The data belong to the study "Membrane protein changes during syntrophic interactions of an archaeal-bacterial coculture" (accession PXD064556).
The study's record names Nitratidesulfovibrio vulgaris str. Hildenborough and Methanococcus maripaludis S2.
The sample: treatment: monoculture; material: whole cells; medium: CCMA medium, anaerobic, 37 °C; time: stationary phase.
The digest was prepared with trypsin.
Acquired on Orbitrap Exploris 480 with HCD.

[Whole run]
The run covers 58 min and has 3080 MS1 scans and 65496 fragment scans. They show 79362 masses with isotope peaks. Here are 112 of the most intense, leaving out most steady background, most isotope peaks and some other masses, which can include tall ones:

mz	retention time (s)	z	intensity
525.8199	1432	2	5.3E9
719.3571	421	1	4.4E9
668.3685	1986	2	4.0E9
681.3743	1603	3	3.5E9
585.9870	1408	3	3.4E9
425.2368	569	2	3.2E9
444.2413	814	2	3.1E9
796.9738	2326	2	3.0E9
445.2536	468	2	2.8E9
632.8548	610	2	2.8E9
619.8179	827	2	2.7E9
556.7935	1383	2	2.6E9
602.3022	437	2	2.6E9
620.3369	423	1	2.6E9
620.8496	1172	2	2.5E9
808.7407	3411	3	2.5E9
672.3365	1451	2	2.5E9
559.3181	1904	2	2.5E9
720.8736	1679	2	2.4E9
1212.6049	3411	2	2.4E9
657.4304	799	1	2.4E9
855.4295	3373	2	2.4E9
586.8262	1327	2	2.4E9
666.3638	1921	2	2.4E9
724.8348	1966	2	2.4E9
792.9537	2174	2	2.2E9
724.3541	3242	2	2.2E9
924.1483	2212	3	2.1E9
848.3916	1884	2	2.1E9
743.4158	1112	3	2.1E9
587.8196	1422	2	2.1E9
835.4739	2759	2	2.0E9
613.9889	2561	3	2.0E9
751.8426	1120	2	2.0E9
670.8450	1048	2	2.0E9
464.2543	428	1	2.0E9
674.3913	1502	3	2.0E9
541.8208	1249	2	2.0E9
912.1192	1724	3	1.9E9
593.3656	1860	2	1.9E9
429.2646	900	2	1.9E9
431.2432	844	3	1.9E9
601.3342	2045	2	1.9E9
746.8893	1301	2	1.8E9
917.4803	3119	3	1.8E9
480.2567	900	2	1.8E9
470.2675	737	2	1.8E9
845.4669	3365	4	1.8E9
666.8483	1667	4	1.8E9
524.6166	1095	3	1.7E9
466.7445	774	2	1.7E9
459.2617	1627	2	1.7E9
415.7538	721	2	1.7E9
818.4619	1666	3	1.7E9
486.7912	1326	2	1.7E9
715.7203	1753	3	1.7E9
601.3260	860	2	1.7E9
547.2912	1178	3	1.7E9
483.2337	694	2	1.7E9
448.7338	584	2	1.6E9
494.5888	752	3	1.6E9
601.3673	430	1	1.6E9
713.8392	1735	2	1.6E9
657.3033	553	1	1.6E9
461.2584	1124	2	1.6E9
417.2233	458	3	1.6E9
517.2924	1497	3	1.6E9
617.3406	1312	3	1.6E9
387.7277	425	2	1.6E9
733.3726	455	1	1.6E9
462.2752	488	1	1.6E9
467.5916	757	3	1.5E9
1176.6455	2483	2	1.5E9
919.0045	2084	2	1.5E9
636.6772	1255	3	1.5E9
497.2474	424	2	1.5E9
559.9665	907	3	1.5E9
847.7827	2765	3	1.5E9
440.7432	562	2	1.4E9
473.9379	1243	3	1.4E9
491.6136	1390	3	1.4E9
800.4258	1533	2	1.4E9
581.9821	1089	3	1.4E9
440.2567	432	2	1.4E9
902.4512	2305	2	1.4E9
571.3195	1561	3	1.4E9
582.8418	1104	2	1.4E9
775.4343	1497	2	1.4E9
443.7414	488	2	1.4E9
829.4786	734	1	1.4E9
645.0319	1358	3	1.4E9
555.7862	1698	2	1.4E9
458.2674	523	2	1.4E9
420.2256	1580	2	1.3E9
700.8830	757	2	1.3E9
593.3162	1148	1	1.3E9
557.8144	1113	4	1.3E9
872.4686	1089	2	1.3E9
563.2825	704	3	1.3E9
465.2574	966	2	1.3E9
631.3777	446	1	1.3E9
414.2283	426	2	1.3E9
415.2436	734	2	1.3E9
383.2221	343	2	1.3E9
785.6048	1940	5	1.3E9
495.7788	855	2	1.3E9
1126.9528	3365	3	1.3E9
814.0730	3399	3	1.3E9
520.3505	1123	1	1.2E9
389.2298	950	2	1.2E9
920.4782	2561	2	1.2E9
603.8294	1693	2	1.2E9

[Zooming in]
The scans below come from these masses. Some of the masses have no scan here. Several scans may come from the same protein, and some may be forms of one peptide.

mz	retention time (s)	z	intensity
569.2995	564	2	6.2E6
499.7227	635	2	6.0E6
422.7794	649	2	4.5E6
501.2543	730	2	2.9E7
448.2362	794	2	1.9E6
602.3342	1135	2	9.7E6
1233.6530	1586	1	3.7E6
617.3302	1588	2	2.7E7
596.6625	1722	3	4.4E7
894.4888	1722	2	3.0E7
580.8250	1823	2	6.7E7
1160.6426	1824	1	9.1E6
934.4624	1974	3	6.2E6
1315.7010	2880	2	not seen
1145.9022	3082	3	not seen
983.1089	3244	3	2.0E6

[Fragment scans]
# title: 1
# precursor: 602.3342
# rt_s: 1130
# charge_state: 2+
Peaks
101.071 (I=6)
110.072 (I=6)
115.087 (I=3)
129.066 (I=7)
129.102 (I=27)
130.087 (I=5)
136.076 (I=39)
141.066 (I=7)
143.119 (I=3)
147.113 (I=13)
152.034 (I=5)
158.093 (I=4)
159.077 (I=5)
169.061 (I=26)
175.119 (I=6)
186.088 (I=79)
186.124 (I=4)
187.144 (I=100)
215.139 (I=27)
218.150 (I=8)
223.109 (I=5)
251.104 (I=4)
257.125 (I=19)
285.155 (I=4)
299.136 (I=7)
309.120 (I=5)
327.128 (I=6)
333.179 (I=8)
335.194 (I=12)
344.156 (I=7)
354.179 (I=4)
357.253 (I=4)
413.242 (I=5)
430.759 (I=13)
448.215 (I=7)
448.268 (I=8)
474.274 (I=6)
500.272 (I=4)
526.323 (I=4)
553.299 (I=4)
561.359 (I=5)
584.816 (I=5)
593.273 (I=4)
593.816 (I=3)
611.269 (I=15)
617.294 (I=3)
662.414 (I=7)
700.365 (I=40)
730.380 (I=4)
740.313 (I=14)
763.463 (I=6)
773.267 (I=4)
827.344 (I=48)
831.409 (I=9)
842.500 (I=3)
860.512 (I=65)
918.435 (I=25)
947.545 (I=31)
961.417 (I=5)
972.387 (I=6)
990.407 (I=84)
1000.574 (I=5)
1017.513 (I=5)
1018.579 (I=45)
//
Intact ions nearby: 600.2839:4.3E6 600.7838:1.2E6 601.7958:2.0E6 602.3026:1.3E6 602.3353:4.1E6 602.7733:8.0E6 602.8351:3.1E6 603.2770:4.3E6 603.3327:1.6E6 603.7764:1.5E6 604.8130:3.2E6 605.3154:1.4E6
Suggested sequence: GQASPTTLISTK
Chance of being right: 99%
Runners-up: n/a
Source protein: Oxidoreductase family member subunit beta (MMP0305, Q6M0G6)
Assignments: 101.071: immonium Q | 129.102: y1-H2O | 130.087: y1-NH3 | 147.113: y1 | 158.093: a2 | 169.061: b2-NH3 | 186.088: b2 | 257.125: b3 | 327.128: b4-NH3 | 335.194: y3 | 344.156: b4 | 413.242: PTTL internal | 430.759: y8^2+ | 474.274: y9^2+ | 526.323: PTTLI internal | 561.359: y5 | 593.816: parent-NH3^2+ | 662.414: y6 | 763.463: y7 | 842.500: y8-H2O | 860.512: y8 | 947.545: y9 | 1000.574: y10-H2O | 1018.579: y10
Likely interfering peptide: TLYSEYDDAK (2+), giving 215.139: b2 | 218.150: y2 | 333.179: y3 | 611.269: y5 | 740.313: y6 | 827.344: y7 | 990.407: y8

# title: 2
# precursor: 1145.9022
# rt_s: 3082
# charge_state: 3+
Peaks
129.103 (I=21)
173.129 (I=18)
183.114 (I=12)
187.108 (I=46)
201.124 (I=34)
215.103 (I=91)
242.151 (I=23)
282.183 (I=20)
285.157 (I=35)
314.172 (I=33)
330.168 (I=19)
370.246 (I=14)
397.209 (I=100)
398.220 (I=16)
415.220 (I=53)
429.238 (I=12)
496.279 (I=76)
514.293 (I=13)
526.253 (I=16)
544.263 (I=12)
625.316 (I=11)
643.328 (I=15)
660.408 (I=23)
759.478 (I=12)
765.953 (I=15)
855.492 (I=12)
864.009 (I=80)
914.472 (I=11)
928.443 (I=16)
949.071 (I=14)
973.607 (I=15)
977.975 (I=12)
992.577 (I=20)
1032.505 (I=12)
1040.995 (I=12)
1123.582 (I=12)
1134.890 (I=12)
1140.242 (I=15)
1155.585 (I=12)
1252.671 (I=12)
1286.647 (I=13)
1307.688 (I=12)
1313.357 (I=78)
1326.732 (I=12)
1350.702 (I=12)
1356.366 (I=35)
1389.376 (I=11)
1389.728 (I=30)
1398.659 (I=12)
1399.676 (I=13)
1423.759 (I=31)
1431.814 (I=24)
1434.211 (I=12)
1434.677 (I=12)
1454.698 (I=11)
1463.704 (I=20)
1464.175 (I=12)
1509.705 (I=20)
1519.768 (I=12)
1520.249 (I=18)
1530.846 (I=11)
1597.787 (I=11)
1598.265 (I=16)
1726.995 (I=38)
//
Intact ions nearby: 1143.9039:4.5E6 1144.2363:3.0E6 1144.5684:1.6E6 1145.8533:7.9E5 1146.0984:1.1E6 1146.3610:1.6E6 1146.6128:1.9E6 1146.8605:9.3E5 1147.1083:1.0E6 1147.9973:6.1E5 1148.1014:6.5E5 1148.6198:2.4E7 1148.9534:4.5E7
Suggested sequence: no reliable match

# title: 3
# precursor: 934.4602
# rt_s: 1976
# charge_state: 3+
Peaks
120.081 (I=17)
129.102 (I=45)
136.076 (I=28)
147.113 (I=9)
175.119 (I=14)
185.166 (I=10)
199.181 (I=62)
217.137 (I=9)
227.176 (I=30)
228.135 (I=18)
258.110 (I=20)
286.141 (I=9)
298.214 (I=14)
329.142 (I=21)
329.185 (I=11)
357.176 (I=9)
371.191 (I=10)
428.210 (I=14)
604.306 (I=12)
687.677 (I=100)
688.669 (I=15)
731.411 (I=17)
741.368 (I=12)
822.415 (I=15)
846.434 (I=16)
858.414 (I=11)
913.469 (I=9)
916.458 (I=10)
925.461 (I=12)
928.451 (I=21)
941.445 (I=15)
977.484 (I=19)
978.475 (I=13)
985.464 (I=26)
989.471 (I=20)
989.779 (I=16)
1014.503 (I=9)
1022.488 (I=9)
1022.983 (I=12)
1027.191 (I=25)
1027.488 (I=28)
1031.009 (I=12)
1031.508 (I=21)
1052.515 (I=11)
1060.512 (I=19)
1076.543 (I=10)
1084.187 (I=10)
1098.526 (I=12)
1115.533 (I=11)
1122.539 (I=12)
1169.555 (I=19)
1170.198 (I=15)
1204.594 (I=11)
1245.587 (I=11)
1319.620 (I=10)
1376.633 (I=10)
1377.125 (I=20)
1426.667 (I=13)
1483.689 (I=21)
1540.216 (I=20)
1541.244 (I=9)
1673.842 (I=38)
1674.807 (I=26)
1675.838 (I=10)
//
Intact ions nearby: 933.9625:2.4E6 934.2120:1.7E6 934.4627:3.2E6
Suggested sequence: LNTLQWYKENTYFLEDHDVTNR as its M+2 isotope
Chance of being right: 85%
Runners-up: anything else, 15%
Source protein: Oxidoreductase family member subunit beta (MMP0305, Q6M0G6)
Assignments: 120.081: immonium F | 136.076: immonium Y | 175.119: y1 | 228.135: b2 | 329.185: b3 | 371.191: y6^2+ | 604.306: y5 | 741.368: y6 | 1022.488: y16^2+ | 1022.983: y16^2+ iso1 | 1098.526: y9 | 1115.533: y17^2+ | 1245.587: y10

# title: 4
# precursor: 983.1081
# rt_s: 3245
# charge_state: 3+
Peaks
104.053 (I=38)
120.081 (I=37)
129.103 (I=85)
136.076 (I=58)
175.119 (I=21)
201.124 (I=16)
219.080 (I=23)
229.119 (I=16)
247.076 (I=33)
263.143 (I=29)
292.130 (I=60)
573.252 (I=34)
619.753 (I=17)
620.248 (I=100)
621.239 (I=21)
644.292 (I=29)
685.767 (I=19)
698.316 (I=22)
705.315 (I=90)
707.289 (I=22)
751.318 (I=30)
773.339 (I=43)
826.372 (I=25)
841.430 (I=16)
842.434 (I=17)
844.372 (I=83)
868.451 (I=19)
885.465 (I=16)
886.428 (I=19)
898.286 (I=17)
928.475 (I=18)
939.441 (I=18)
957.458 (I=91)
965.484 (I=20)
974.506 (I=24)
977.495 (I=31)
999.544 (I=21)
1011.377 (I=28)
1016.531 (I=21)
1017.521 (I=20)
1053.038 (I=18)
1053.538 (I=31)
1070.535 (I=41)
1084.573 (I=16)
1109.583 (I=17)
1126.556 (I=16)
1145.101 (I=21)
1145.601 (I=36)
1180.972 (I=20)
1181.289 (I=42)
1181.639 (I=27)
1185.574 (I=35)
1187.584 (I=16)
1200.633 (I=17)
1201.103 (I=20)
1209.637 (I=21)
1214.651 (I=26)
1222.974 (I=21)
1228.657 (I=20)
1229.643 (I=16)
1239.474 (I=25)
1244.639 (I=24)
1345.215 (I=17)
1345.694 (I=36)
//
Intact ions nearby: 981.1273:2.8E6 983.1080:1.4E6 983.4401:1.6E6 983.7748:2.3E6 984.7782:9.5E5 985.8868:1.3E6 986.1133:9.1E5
Suggested sequence: not identified

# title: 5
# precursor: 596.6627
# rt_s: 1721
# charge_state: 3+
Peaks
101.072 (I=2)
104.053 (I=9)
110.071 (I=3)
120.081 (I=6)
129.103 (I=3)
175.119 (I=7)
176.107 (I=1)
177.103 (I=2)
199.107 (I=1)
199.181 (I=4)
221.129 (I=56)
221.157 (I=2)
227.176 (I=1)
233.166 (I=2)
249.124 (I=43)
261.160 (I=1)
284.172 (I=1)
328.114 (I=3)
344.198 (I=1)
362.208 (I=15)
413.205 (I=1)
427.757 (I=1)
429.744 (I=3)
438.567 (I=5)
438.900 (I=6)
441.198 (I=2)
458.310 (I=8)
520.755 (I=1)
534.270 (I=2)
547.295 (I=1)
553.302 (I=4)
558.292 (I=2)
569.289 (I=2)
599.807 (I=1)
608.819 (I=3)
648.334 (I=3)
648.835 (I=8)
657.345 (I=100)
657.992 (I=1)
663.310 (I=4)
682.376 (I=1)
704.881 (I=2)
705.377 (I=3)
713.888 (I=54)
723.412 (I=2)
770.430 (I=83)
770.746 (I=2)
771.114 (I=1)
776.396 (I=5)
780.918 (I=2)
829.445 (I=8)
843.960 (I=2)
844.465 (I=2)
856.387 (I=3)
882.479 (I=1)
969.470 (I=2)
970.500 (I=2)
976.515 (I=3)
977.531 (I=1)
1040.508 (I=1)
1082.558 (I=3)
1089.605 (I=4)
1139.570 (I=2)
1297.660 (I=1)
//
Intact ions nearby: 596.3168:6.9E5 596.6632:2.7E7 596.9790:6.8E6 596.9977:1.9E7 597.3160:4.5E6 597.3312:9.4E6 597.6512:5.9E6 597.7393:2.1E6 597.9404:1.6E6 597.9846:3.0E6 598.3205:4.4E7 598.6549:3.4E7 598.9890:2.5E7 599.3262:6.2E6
Suggested sequence: TFILPTQEERDLAVR
Chance of being right: 99%
Runners-up: n/a
Source protein: Amidophosphoribosyltransferase (purF, Q6LY47)
Assignments: 101.072: immonium Q | 120.081: immonium F | 175.119: y1 | 199.107: PT internal | 199.181: IL-CO internal | 221.129: a2 | 227.176: IL internal | 233.166: FI-CO internal | 249.124: b2 | 261.160: FI internal | 344.198: b3-H2O | 362.208: b3 | 429.744: y7^2+ | 458.310: y4 | 558.292: y9^2+ | 599.807: b10-NH3^2+ | 608.819: y10^2+ | 648.334: y11-H2O^2+ | 648.835: y11-NH3^2+ | 657.345: y11^2+ | 704.881: y12-H2O^2+ | 705.377: y12-NH3^2+ | 713.888: y12^2+ | 770.430: y13^2+ | 843.960: y14^2+ | 844.465: y14^2+ iso1 | 970.500: y8-NH3

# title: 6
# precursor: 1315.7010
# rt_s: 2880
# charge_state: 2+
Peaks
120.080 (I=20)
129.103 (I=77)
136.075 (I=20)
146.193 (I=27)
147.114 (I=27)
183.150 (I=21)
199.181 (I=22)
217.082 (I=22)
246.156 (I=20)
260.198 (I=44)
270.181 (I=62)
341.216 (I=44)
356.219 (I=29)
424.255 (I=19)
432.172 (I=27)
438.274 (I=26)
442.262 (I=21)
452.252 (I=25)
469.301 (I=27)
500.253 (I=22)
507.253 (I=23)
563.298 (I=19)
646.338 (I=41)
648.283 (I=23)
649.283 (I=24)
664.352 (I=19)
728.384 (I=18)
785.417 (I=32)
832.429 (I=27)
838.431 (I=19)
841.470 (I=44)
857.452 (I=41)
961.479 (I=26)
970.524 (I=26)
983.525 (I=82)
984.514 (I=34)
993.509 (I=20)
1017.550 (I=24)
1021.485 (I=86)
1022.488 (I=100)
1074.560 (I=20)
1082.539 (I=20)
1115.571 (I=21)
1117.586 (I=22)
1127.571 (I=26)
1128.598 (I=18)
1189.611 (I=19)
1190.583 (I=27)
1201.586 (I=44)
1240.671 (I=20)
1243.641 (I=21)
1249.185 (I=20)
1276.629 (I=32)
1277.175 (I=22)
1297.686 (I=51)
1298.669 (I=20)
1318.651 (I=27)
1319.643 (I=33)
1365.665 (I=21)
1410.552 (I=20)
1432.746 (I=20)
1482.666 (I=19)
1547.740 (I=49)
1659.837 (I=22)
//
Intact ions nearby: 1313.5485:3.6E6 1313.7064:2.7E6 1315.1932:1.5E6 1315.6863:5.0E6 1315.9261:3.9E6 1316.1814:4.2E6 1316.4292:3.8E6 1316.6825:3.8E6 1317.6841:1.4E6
Suggested sequence: no peptide assigned

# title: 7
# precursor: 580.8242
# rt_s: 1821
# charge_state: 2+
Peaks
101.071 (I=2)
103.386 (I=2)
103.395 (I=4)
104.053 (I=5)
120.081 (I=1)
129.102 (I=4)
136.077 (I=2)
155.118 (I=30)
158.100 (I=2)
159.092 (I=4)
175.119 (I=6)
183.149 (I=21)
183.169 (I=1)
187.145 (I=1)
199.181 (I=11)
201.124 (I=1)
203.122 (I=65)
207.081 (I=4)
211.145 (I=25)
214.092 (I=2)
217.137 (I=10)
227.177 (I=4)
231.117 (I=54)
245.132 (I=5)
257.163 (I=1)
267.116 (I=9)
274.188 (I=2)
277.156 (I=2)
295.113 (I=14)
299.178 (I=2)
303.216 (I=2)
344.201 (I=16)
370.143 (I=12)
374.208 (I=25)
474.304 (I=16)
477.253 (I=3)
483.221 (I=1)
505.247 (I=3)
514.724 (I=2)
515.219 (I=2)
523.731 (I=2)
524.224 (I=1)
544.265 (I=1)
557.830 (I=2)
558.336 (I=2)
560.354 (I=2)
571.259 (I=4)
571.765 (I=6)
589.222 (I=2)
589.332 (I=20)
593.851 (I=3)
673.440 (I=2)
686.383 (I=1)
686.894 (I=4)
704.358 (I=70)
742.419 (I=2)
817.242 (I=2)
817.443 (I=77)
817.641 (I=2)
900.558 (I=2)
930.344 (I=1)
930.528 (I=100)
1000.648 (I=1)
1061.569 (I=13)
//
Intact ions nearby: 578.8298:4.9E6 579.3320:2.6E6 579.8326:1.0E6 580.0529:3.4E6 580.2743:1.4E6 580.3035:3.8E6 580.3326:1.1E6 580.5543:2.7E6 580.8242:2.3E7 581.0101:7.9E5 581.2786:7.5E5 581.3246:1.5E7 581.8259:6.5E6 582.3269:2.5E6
Suggested sequence: VMLIDDSIVR
Chance of being right: 99%
Runners-up: n/a
Source protein: Amidophosphoribosyltransferase (purF, Q6LY47)
Assignments: 104.053: immonium M | 175.119: y1 | 199.181: LI-CO internal | 201.124: SI internal | 203.122: a2 | 217.137: ML-CO internal | 227.177: LI internal | 231.117: b2 | 245.132: ML internal | 257.163: y2-NH3 | 274.188: y2 | 344.201: b3 | 474.304: y4 | 589.332: y5 | 704.358: y6 | 817.443: y7 | 930.528: y8 | 1061.569: y9

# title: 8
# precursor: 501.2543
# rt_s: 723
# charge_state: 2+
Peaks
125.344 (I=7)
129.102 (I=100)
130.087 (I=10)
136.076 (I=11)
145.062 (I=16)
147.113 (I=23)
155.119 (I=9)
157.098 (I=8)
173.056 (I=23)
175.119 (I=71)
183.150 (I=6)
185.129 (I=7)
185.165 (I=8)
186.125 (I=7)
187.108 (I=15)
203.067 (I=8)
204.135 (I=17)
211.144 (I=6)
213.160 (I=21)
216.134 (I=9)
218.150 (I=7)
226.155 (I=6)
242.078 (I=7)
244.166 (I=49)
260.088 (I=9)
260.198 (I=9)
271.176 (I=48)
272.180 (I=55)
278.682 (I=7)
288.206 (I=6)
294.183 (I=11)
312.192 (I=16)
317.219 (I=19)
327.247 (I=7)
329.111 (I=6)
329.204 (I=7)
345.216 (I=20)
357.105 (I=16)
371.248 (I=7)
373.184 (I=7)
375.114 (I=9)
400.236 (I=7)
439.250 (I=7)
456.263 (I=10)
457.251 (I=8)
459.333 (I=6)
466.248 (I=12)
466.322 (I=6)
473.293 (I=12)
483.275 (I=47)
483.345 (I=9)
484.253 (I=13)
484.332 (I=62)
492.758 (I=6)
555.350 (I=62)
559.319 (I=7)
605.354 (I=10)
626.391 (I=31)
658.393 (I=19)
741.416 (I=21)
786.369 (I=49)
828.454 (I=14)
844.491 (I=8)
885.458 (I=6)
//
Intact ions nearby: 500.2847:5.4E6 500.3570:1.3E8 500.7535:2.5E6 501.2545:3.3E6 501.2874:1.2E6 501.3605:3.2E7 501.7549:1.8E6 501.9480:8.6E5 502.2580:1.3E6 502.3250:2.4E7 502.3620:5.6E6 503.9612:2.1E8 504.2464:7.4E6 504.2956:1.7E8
Suggested sequence: SKAEEYFK
Chance of being right: 50%
Runners-up: anything else, 50%
Source protein: Thioredoxin domain-containing protein (MMP0958, Q6LYN2), if the peptide is right
Assignments: 129.102: y1-H2O | 130.087: y1-NH3 | 136.076: immonium Y | 147.113: y1 | 216.134: b2 | 294.183: y2 | 457.251: y3 | 786.369: y6

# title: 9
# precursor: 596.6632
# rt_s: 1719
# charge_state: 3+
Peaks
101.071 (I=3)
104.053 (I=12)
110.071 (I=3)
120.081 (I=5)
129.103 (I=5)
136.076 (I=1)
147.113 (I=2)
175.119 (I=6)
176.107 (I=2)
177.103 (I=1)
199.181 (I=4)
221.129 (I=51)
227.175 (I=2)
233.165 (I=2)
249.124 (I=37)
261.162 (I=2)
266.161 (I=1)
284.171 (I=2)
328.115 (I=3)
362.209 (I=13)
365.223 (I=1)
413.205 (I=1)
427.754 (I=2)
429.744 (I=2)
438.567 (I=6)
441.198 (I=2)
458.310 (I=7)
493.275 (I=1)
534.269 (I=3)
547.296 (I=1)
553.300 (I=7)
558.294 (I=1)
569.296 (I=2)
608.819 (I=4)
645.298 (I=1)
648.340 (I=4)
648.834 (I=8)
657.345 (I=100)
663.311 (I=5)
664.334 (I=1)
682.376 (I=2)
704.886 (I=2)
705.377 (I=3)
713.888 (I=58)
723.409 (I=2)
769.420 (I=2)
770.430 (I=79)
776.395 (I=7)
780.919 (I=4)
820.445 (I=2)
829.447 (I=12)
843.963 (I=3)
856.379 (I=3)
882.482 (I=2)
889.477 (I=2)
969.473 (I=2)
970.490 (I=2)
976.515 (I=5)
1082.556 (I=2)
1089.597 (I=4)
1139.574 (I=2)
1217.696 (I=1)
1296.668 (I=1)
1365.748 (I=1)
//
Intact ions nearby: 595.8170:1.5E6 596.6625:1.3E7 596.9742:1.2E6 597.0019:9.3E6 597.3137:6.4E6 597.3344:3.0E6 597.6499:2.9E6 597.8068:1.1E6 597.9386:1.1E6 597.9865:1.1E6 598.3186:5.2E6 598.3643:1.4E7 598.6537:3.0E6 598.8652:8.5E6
Same precursor as scan 5 and at about the same time. The peaks in common include scan 5's y4, y7^2+, y9^2+, y10^2+, y11^2+, y12^2+, y13^2+ and y14^2+.
Suggested sequence: TFILPTQEERDLAVR
Chance of being right: 99%
Runners-up: n/a
Source protein: Amidophosphoribosyltransferase (purF, Q6LY47)
Assignments: 101.071: immonium Q | 120.081: immonium F | 175.119: y1 | 199.181: IL-CO internal | 221.129: a2 | 227.175: IL internal | 233.165: FI-CO internal | 249.124: b2 | 261.162: FI internal | 362.209: b3 | 365.223: y6^2+ | 429.744: y7^2+ | 458.310: y4 | 558.294: y9^2+ | 608.819: y10^2+ | 648.340: y11-H2O^2+ | 648.834: y11-NH3^2+ | 657.345: y11^2+ | 704.886: y12-H2O^2+ | 705.377: y12-NH3^2+ | 713.888: y12^2+ | 770.430: y13^2+ | 843.963: y14^2+ | 970.490: y8-NH3 | 1296.668: y11-NH3

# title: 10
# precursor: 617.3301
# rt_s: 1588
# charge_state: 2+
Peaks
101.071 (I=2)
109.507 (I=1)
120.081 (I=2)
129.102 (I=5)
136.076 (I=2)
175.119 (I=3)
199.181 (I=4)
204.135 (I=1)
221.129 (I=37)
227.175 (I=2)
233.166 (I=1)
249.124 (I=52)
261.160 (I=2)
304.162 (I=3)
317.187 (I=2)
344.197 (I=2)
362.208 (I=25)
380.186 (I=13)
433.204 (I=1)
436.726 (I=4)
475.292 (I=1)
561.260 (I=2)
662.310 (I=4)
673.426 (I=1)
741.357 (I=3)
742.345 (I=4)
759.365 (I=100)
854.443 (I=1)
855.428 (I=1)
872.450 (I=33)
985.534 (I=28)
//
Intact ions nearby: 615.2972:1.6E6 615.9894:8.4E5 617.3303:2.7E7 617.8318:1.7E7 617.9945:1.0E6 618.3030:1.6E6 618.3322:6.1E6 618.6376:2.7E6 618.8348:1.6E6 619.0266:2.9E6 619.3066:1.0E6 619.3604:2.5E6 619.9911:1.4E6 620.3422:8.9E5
Relative to scan 5, this peptide measures about 554.32 Da lighter. The peaks in common include scan 5's b2, b3 and y1. Moved by the same mass, divided by the ion's charge: that scan's y11^2+ to 380.186 (y6^2+ here), y12^2+ to 436.726 (y7^2+ here).
Suggested sequence: TFILPTQEER
Chance of being right: 99%
Runners-up: n/a
Source protein: Amidophosphoribosyltransferase (purF, Q6LY47)
Assignments: 101.071: immonium Q | 120.081: immonium F | 175.119: y1 | 199.181: IL-CO internal | 221.129: a2 | 227.175: IL internal | 233.166: FI-CO internal | 249.124: b2 | 261.160: FI internal | 304.162: y2 | 344.197: b3-H2O | 362.208: b3 | 380.186: y6^2+ | 433.204: y3 | 436.726: y7^2+ | 475.292: b4 | 561.260: y4 | 662.310: y5 | 741.357: y6-H2O | 742.345: y6-NH3 | 759.365: y6 | 854.443: y7-H2O | 855.428: y7-NH3 | 872.450: y7 | 985.534: y8

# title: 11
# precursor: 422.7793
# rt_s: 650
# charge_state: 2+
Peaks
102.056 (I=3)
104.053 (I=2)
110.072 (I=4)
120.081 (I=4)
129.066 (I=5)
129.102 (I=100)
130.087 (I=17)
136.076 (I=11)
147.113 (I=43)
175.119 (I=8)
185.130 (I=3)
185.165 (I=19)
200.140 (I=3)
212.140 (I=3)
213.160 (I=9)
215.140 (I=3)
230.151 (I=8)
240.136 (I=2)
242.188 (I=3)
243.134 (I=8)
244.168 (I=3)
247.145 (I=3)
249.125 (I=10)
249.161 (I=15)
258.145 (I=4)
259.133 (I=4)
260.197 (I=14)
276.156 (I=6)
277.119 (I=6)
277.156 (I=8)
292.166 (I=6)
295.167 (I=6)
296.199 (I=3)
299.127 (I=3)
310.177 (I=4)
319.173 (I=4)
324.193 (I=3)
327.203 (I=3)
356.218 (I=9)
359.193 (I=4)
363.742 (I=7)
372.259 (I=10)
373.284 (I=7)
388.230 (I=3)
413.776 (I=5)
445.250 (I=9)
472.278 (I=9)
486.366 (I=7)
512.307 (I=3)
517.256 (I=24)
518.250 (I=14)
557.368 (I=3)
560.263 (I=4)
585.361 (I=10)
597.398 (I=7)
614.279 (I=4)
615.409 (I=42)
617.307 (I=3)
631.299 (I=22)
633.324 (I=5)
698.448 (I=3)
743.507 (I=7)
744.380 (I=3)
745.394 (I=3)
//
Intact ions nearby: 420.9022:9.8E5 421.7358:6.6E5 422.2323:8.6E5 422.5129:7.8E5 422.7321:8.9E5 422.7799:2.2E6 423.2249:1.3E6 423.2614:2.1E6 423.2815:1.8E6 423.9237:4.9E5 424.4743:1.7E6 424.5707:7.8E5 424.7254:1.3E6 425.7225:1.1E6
Suggested sequence: TKEIIIK
Chance of being right: 99%
Runners-up: n/a
Source protein: Oxidoreductase family member subunit beta (MMP0305, Q6M0G6)
Assignments: 102.056: immonium E | 129.102: y1-H2O | 130.087: y1-NH3 | 147.113: y1 | 212.140: b2-H2O | 230.151: b2 | 242.188: y2-H2O | 260.197: y2 | 356.218: EII internal | 359.193: b3 | 363.742: y6-NH3^2+ | 372.259: y6^2+ | 373.284: y3 | 413.776: parent-H2O^2+ | 472.278: b4 | 486.366: y4 | 557.368: a5 | 585.361: b5 | 597.398: y5-H2O | 615.409: y5 | 698.448: b6 | 743.507: y6

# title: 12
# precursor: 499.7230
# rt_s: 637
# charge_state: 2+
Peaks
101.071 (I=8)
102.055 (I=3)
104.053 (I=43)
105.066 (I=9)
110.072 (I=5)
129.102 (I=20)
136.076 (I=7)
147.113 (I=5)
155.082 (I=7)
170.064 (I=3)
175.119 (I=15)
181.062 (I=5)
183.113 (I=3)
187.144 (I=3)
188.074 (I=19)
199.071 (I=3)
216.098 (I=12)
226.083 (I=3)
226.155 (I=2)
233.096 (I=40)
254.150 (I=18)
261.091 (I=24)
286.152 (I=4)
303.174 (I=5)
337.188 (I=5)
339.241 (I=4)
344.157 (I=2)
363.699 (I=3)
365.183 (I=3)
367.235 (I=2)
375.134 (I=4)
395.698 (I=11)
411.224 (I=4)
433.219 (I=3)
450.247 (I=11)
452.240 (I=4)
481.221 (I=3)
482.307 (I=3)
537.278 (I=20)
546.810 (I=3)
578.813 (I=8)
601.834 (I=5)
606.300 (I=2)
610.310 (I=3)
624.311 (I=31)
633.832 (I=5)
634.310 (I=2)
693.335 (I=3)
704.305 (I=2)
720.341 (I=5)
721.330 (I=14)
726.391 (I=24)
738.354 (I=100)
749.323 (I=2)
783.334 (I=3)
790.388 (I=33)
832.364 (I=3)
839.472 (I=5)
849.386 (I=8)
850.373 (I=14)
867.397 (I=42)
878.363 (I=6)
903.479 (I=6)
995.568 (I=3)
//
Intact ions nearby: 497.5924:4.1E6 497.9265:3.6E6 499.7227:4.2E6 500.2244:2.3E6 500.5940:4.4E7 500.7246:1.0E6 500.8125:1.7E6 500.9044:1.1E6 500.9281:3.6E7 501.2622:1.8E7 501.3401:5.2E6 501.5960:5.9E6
Suggested sequence: MENSSFQR
Chance of being right: 99%
Runners-up: n/a
Source protein: Oxidoreductase family member subunit beta (MMP0305, Q6M0G6)
Assignments: 101.071: immonium Q | 102.055: immonium E | 104.053: immonium M | 175.119: y1 | 233.096: a2 | 261.091: b2 | 286.152: y2-NH3 | 303.174: y2 | 375.134: b3 | 433.219: y3-NH3 | 450.247: y3 | 537.278: y4 | 606.300: y5-H2O | 624.311: y5 | 720.341: y6-H2O | 721.330: y6-NH3 | 738.354: y6 | 849.386: y7-H2O | 850.373: y7-NH3 | 867.397: y7
Likely interfering peptide: SQQPGVLPENM[+15.9949]KR (3+), giving 216.098: b2 | 344.157: b3 | 693.335: y5 | 790.388: y6 | 903.479: y7

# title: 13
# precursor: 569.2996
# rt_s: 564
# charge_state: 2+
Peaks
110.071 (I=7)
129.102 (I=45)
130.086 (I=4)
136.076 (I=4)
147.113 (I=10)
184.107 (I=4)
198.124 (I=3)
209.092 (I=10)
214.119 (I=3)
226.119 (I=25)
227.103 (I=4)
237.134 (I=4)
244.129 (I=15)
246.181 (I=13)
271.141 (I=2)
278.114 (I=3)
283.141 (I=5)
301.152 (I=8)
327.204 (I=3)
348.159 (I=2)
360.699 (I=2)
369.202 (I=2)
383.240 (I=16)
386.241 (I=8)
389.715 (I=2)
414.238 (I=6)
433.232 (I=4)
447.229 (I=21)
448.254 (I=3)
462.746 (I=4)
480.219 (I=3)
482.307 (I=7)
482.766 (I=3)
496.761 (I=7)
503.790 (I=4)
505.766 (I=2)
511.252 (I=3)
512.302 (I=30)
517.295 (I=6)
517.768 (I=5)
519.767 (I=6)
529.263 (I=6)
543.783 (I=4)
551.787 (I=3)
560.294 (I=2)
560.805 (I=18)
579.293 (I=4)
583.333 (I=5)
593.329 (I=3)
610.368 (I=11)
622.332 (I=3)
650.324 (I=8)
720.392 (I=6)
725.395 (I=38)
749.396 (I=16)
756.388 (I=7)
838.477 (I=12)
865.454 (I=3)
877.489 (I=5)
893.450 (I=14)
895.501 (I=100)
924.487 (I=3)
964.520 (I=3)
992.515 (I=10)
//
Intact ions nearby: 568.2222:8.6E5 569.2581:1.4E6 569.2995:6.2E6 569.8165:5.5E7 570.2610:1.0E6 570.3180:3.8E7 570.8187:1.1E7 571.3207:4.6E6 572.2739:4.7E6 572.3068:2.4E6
Suggested sequence: VNGFHTLHGR
Chance of being right: 90%
Runners-up: n/a
Source protein: Oxidoreductase family member subunit beta (MMP0305, Q6M0G6)
Assignments: 110.071: immonium H | 214.119: b2 | 271.141: b3 | 360.699: y6^2+ | 369.202: y3 | 462.746: y8^2+ | 511.252: y9-NH3^2+ | 519.767: y9^2+ | 560.294: parent-H2O^2+ | 583.333: y5 | 720.392: y6 | 924.487: y8
Likely interfering peptide: DKGIDQVHVK (2+), giving 147.113: y1 | 244.129: b2 | 246.181: y2 | 301.152: b3 | 383.240: y3 | 414.238: b4 | 482.307: y4 | 529.263: b5 | 610.368: y5 | 725.395: y6 | 756.388: b7 | 838.477: y7 | 893.450: b8 | 895.501: y8 | 992.515: b9

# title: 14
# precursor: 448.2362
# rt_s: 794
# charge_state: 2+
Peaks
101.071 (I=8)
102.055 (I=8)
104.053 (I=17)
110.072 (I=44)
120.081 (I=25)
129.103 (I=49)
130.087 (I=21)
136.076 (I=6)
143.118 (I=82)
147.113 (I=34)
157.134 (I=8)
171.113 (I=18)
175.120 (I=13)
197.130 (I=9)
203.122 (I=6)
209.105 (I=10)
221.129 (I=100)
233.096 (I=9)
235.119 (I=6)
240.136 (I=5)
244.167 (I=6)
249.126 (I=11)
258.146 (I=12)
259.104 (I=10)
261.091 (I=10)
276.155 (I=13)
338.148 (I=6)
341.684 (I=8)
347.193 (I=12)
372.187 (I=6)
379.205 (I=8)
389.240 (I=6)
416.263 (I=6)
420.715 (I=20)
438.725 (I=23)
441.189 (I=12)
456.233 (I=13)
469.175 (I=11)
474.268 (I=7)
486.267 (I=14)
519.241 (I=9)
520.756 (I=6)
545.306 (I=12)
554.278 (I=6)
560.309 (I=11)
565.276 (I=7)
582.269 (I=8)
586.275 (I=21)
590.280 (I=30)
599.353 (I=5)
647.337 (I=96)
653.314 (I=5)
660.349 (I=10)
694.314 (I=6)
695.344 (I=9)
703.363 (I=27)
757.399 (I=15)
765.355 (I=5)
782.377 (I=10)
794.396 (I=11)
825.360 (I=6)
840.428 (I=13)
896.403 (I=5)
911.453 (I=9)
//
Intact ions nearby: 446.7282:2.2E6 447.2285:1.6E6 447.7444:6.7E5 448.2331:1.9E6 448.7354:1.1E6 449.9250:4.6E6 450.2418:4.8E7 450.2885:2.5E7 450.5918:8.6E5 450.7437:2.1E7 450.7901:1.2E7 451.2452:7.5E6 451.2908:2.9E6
Suggested sequence: TFSGNLEK
Chance of being right: 60%
Runners-up: TFSGNIEK, 30%
Mass alone cannot separate the I and L versions.
Source protein: Oxidoreductase family member subunit beta (MMP0305, Q6M0G6)
Assignments (best match): 102.055: immonium E | 120.081: immonium F | 129.103: y1-H2O | 130.087: y1-NH3 | 147.113: y1 | 221.129: a2 | 249.126: b2 | 258.146: y2-H2O | 259.104: SGN internal | 276.155: y2 | 372.187: SGNL internal | 389.240: y3 | 560.309: y5 | 647.337: y6 | 794.396: y7
Likely interfering peptide: AVMEAHLAGDAEK (3+), giving 171.113: b2 | 347.193: y3 | 519.241: y5 | 590.280: y6 | 703.363: y7 | 840.428: y8

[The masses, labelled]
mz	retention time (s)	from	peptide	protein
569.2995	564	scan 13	VNGFHTLHGR	Oxidoreductase family member subunit beta (Q6M0G6)
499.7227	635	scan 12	MENSSFQR	Oxidoreductase family member subunit beta (Q6M0G6)
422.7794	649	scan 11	TKEIIIK	Oxidoreductase family member subunit beta (Q6M0G6)
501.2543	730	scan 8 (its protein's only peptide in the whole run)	SKAEEYFK (uncertain)	Thioredoxin domain-containing protein (Q6LYN2), if the peptide is right (rests on one peptide)
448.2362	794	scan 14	TFSGNLEK (I or L uncertain)	Oxidoreductase family member subunit beta (Q6M0G6)
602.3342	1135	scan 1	GQASPTTLISTK	Oxidoreductase family member subunit beta (Q6M0G6)
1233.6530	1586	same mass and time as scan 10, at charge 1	TFILPTQEER	purF
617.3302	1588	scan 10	TFILPTQEER	purF
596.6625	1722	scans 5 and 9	TFILPTQEERDLAVR	purF
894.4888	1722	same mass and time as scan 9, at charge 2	TFILPTQEERDLAVR	purF
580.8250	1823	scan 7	VMLIDDSIVR	purF
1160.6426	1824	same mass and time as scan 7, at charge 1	VMLIDDSIVR	purF
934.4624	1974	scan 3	LNTLQWYKENTYFLEDHDVTNR as its M+2 isotope	Oxidoreductase family member subunit beta (Q6M0G6)
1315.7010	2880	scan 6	unknown	-
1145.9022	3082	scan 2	unknown	-
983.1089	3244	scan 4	unknown	-

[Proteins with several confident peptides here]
- Scans 1, 3, 11, 12, 13 and 14: 6 peptides of Oxidoreductase family member subunit beta (MMP0305, Q6M0G6). These scans cover residues 1-8, 61-70, 129-140, 170-184 and 206-227 of its 286 residues.
- Scans 5, 7, 9 and 10: 3 peptides of Amidophosphoribosyltransferase (purF, Q6LY47). These scans cover residues 317-331 and 346-355 of its 459 residues.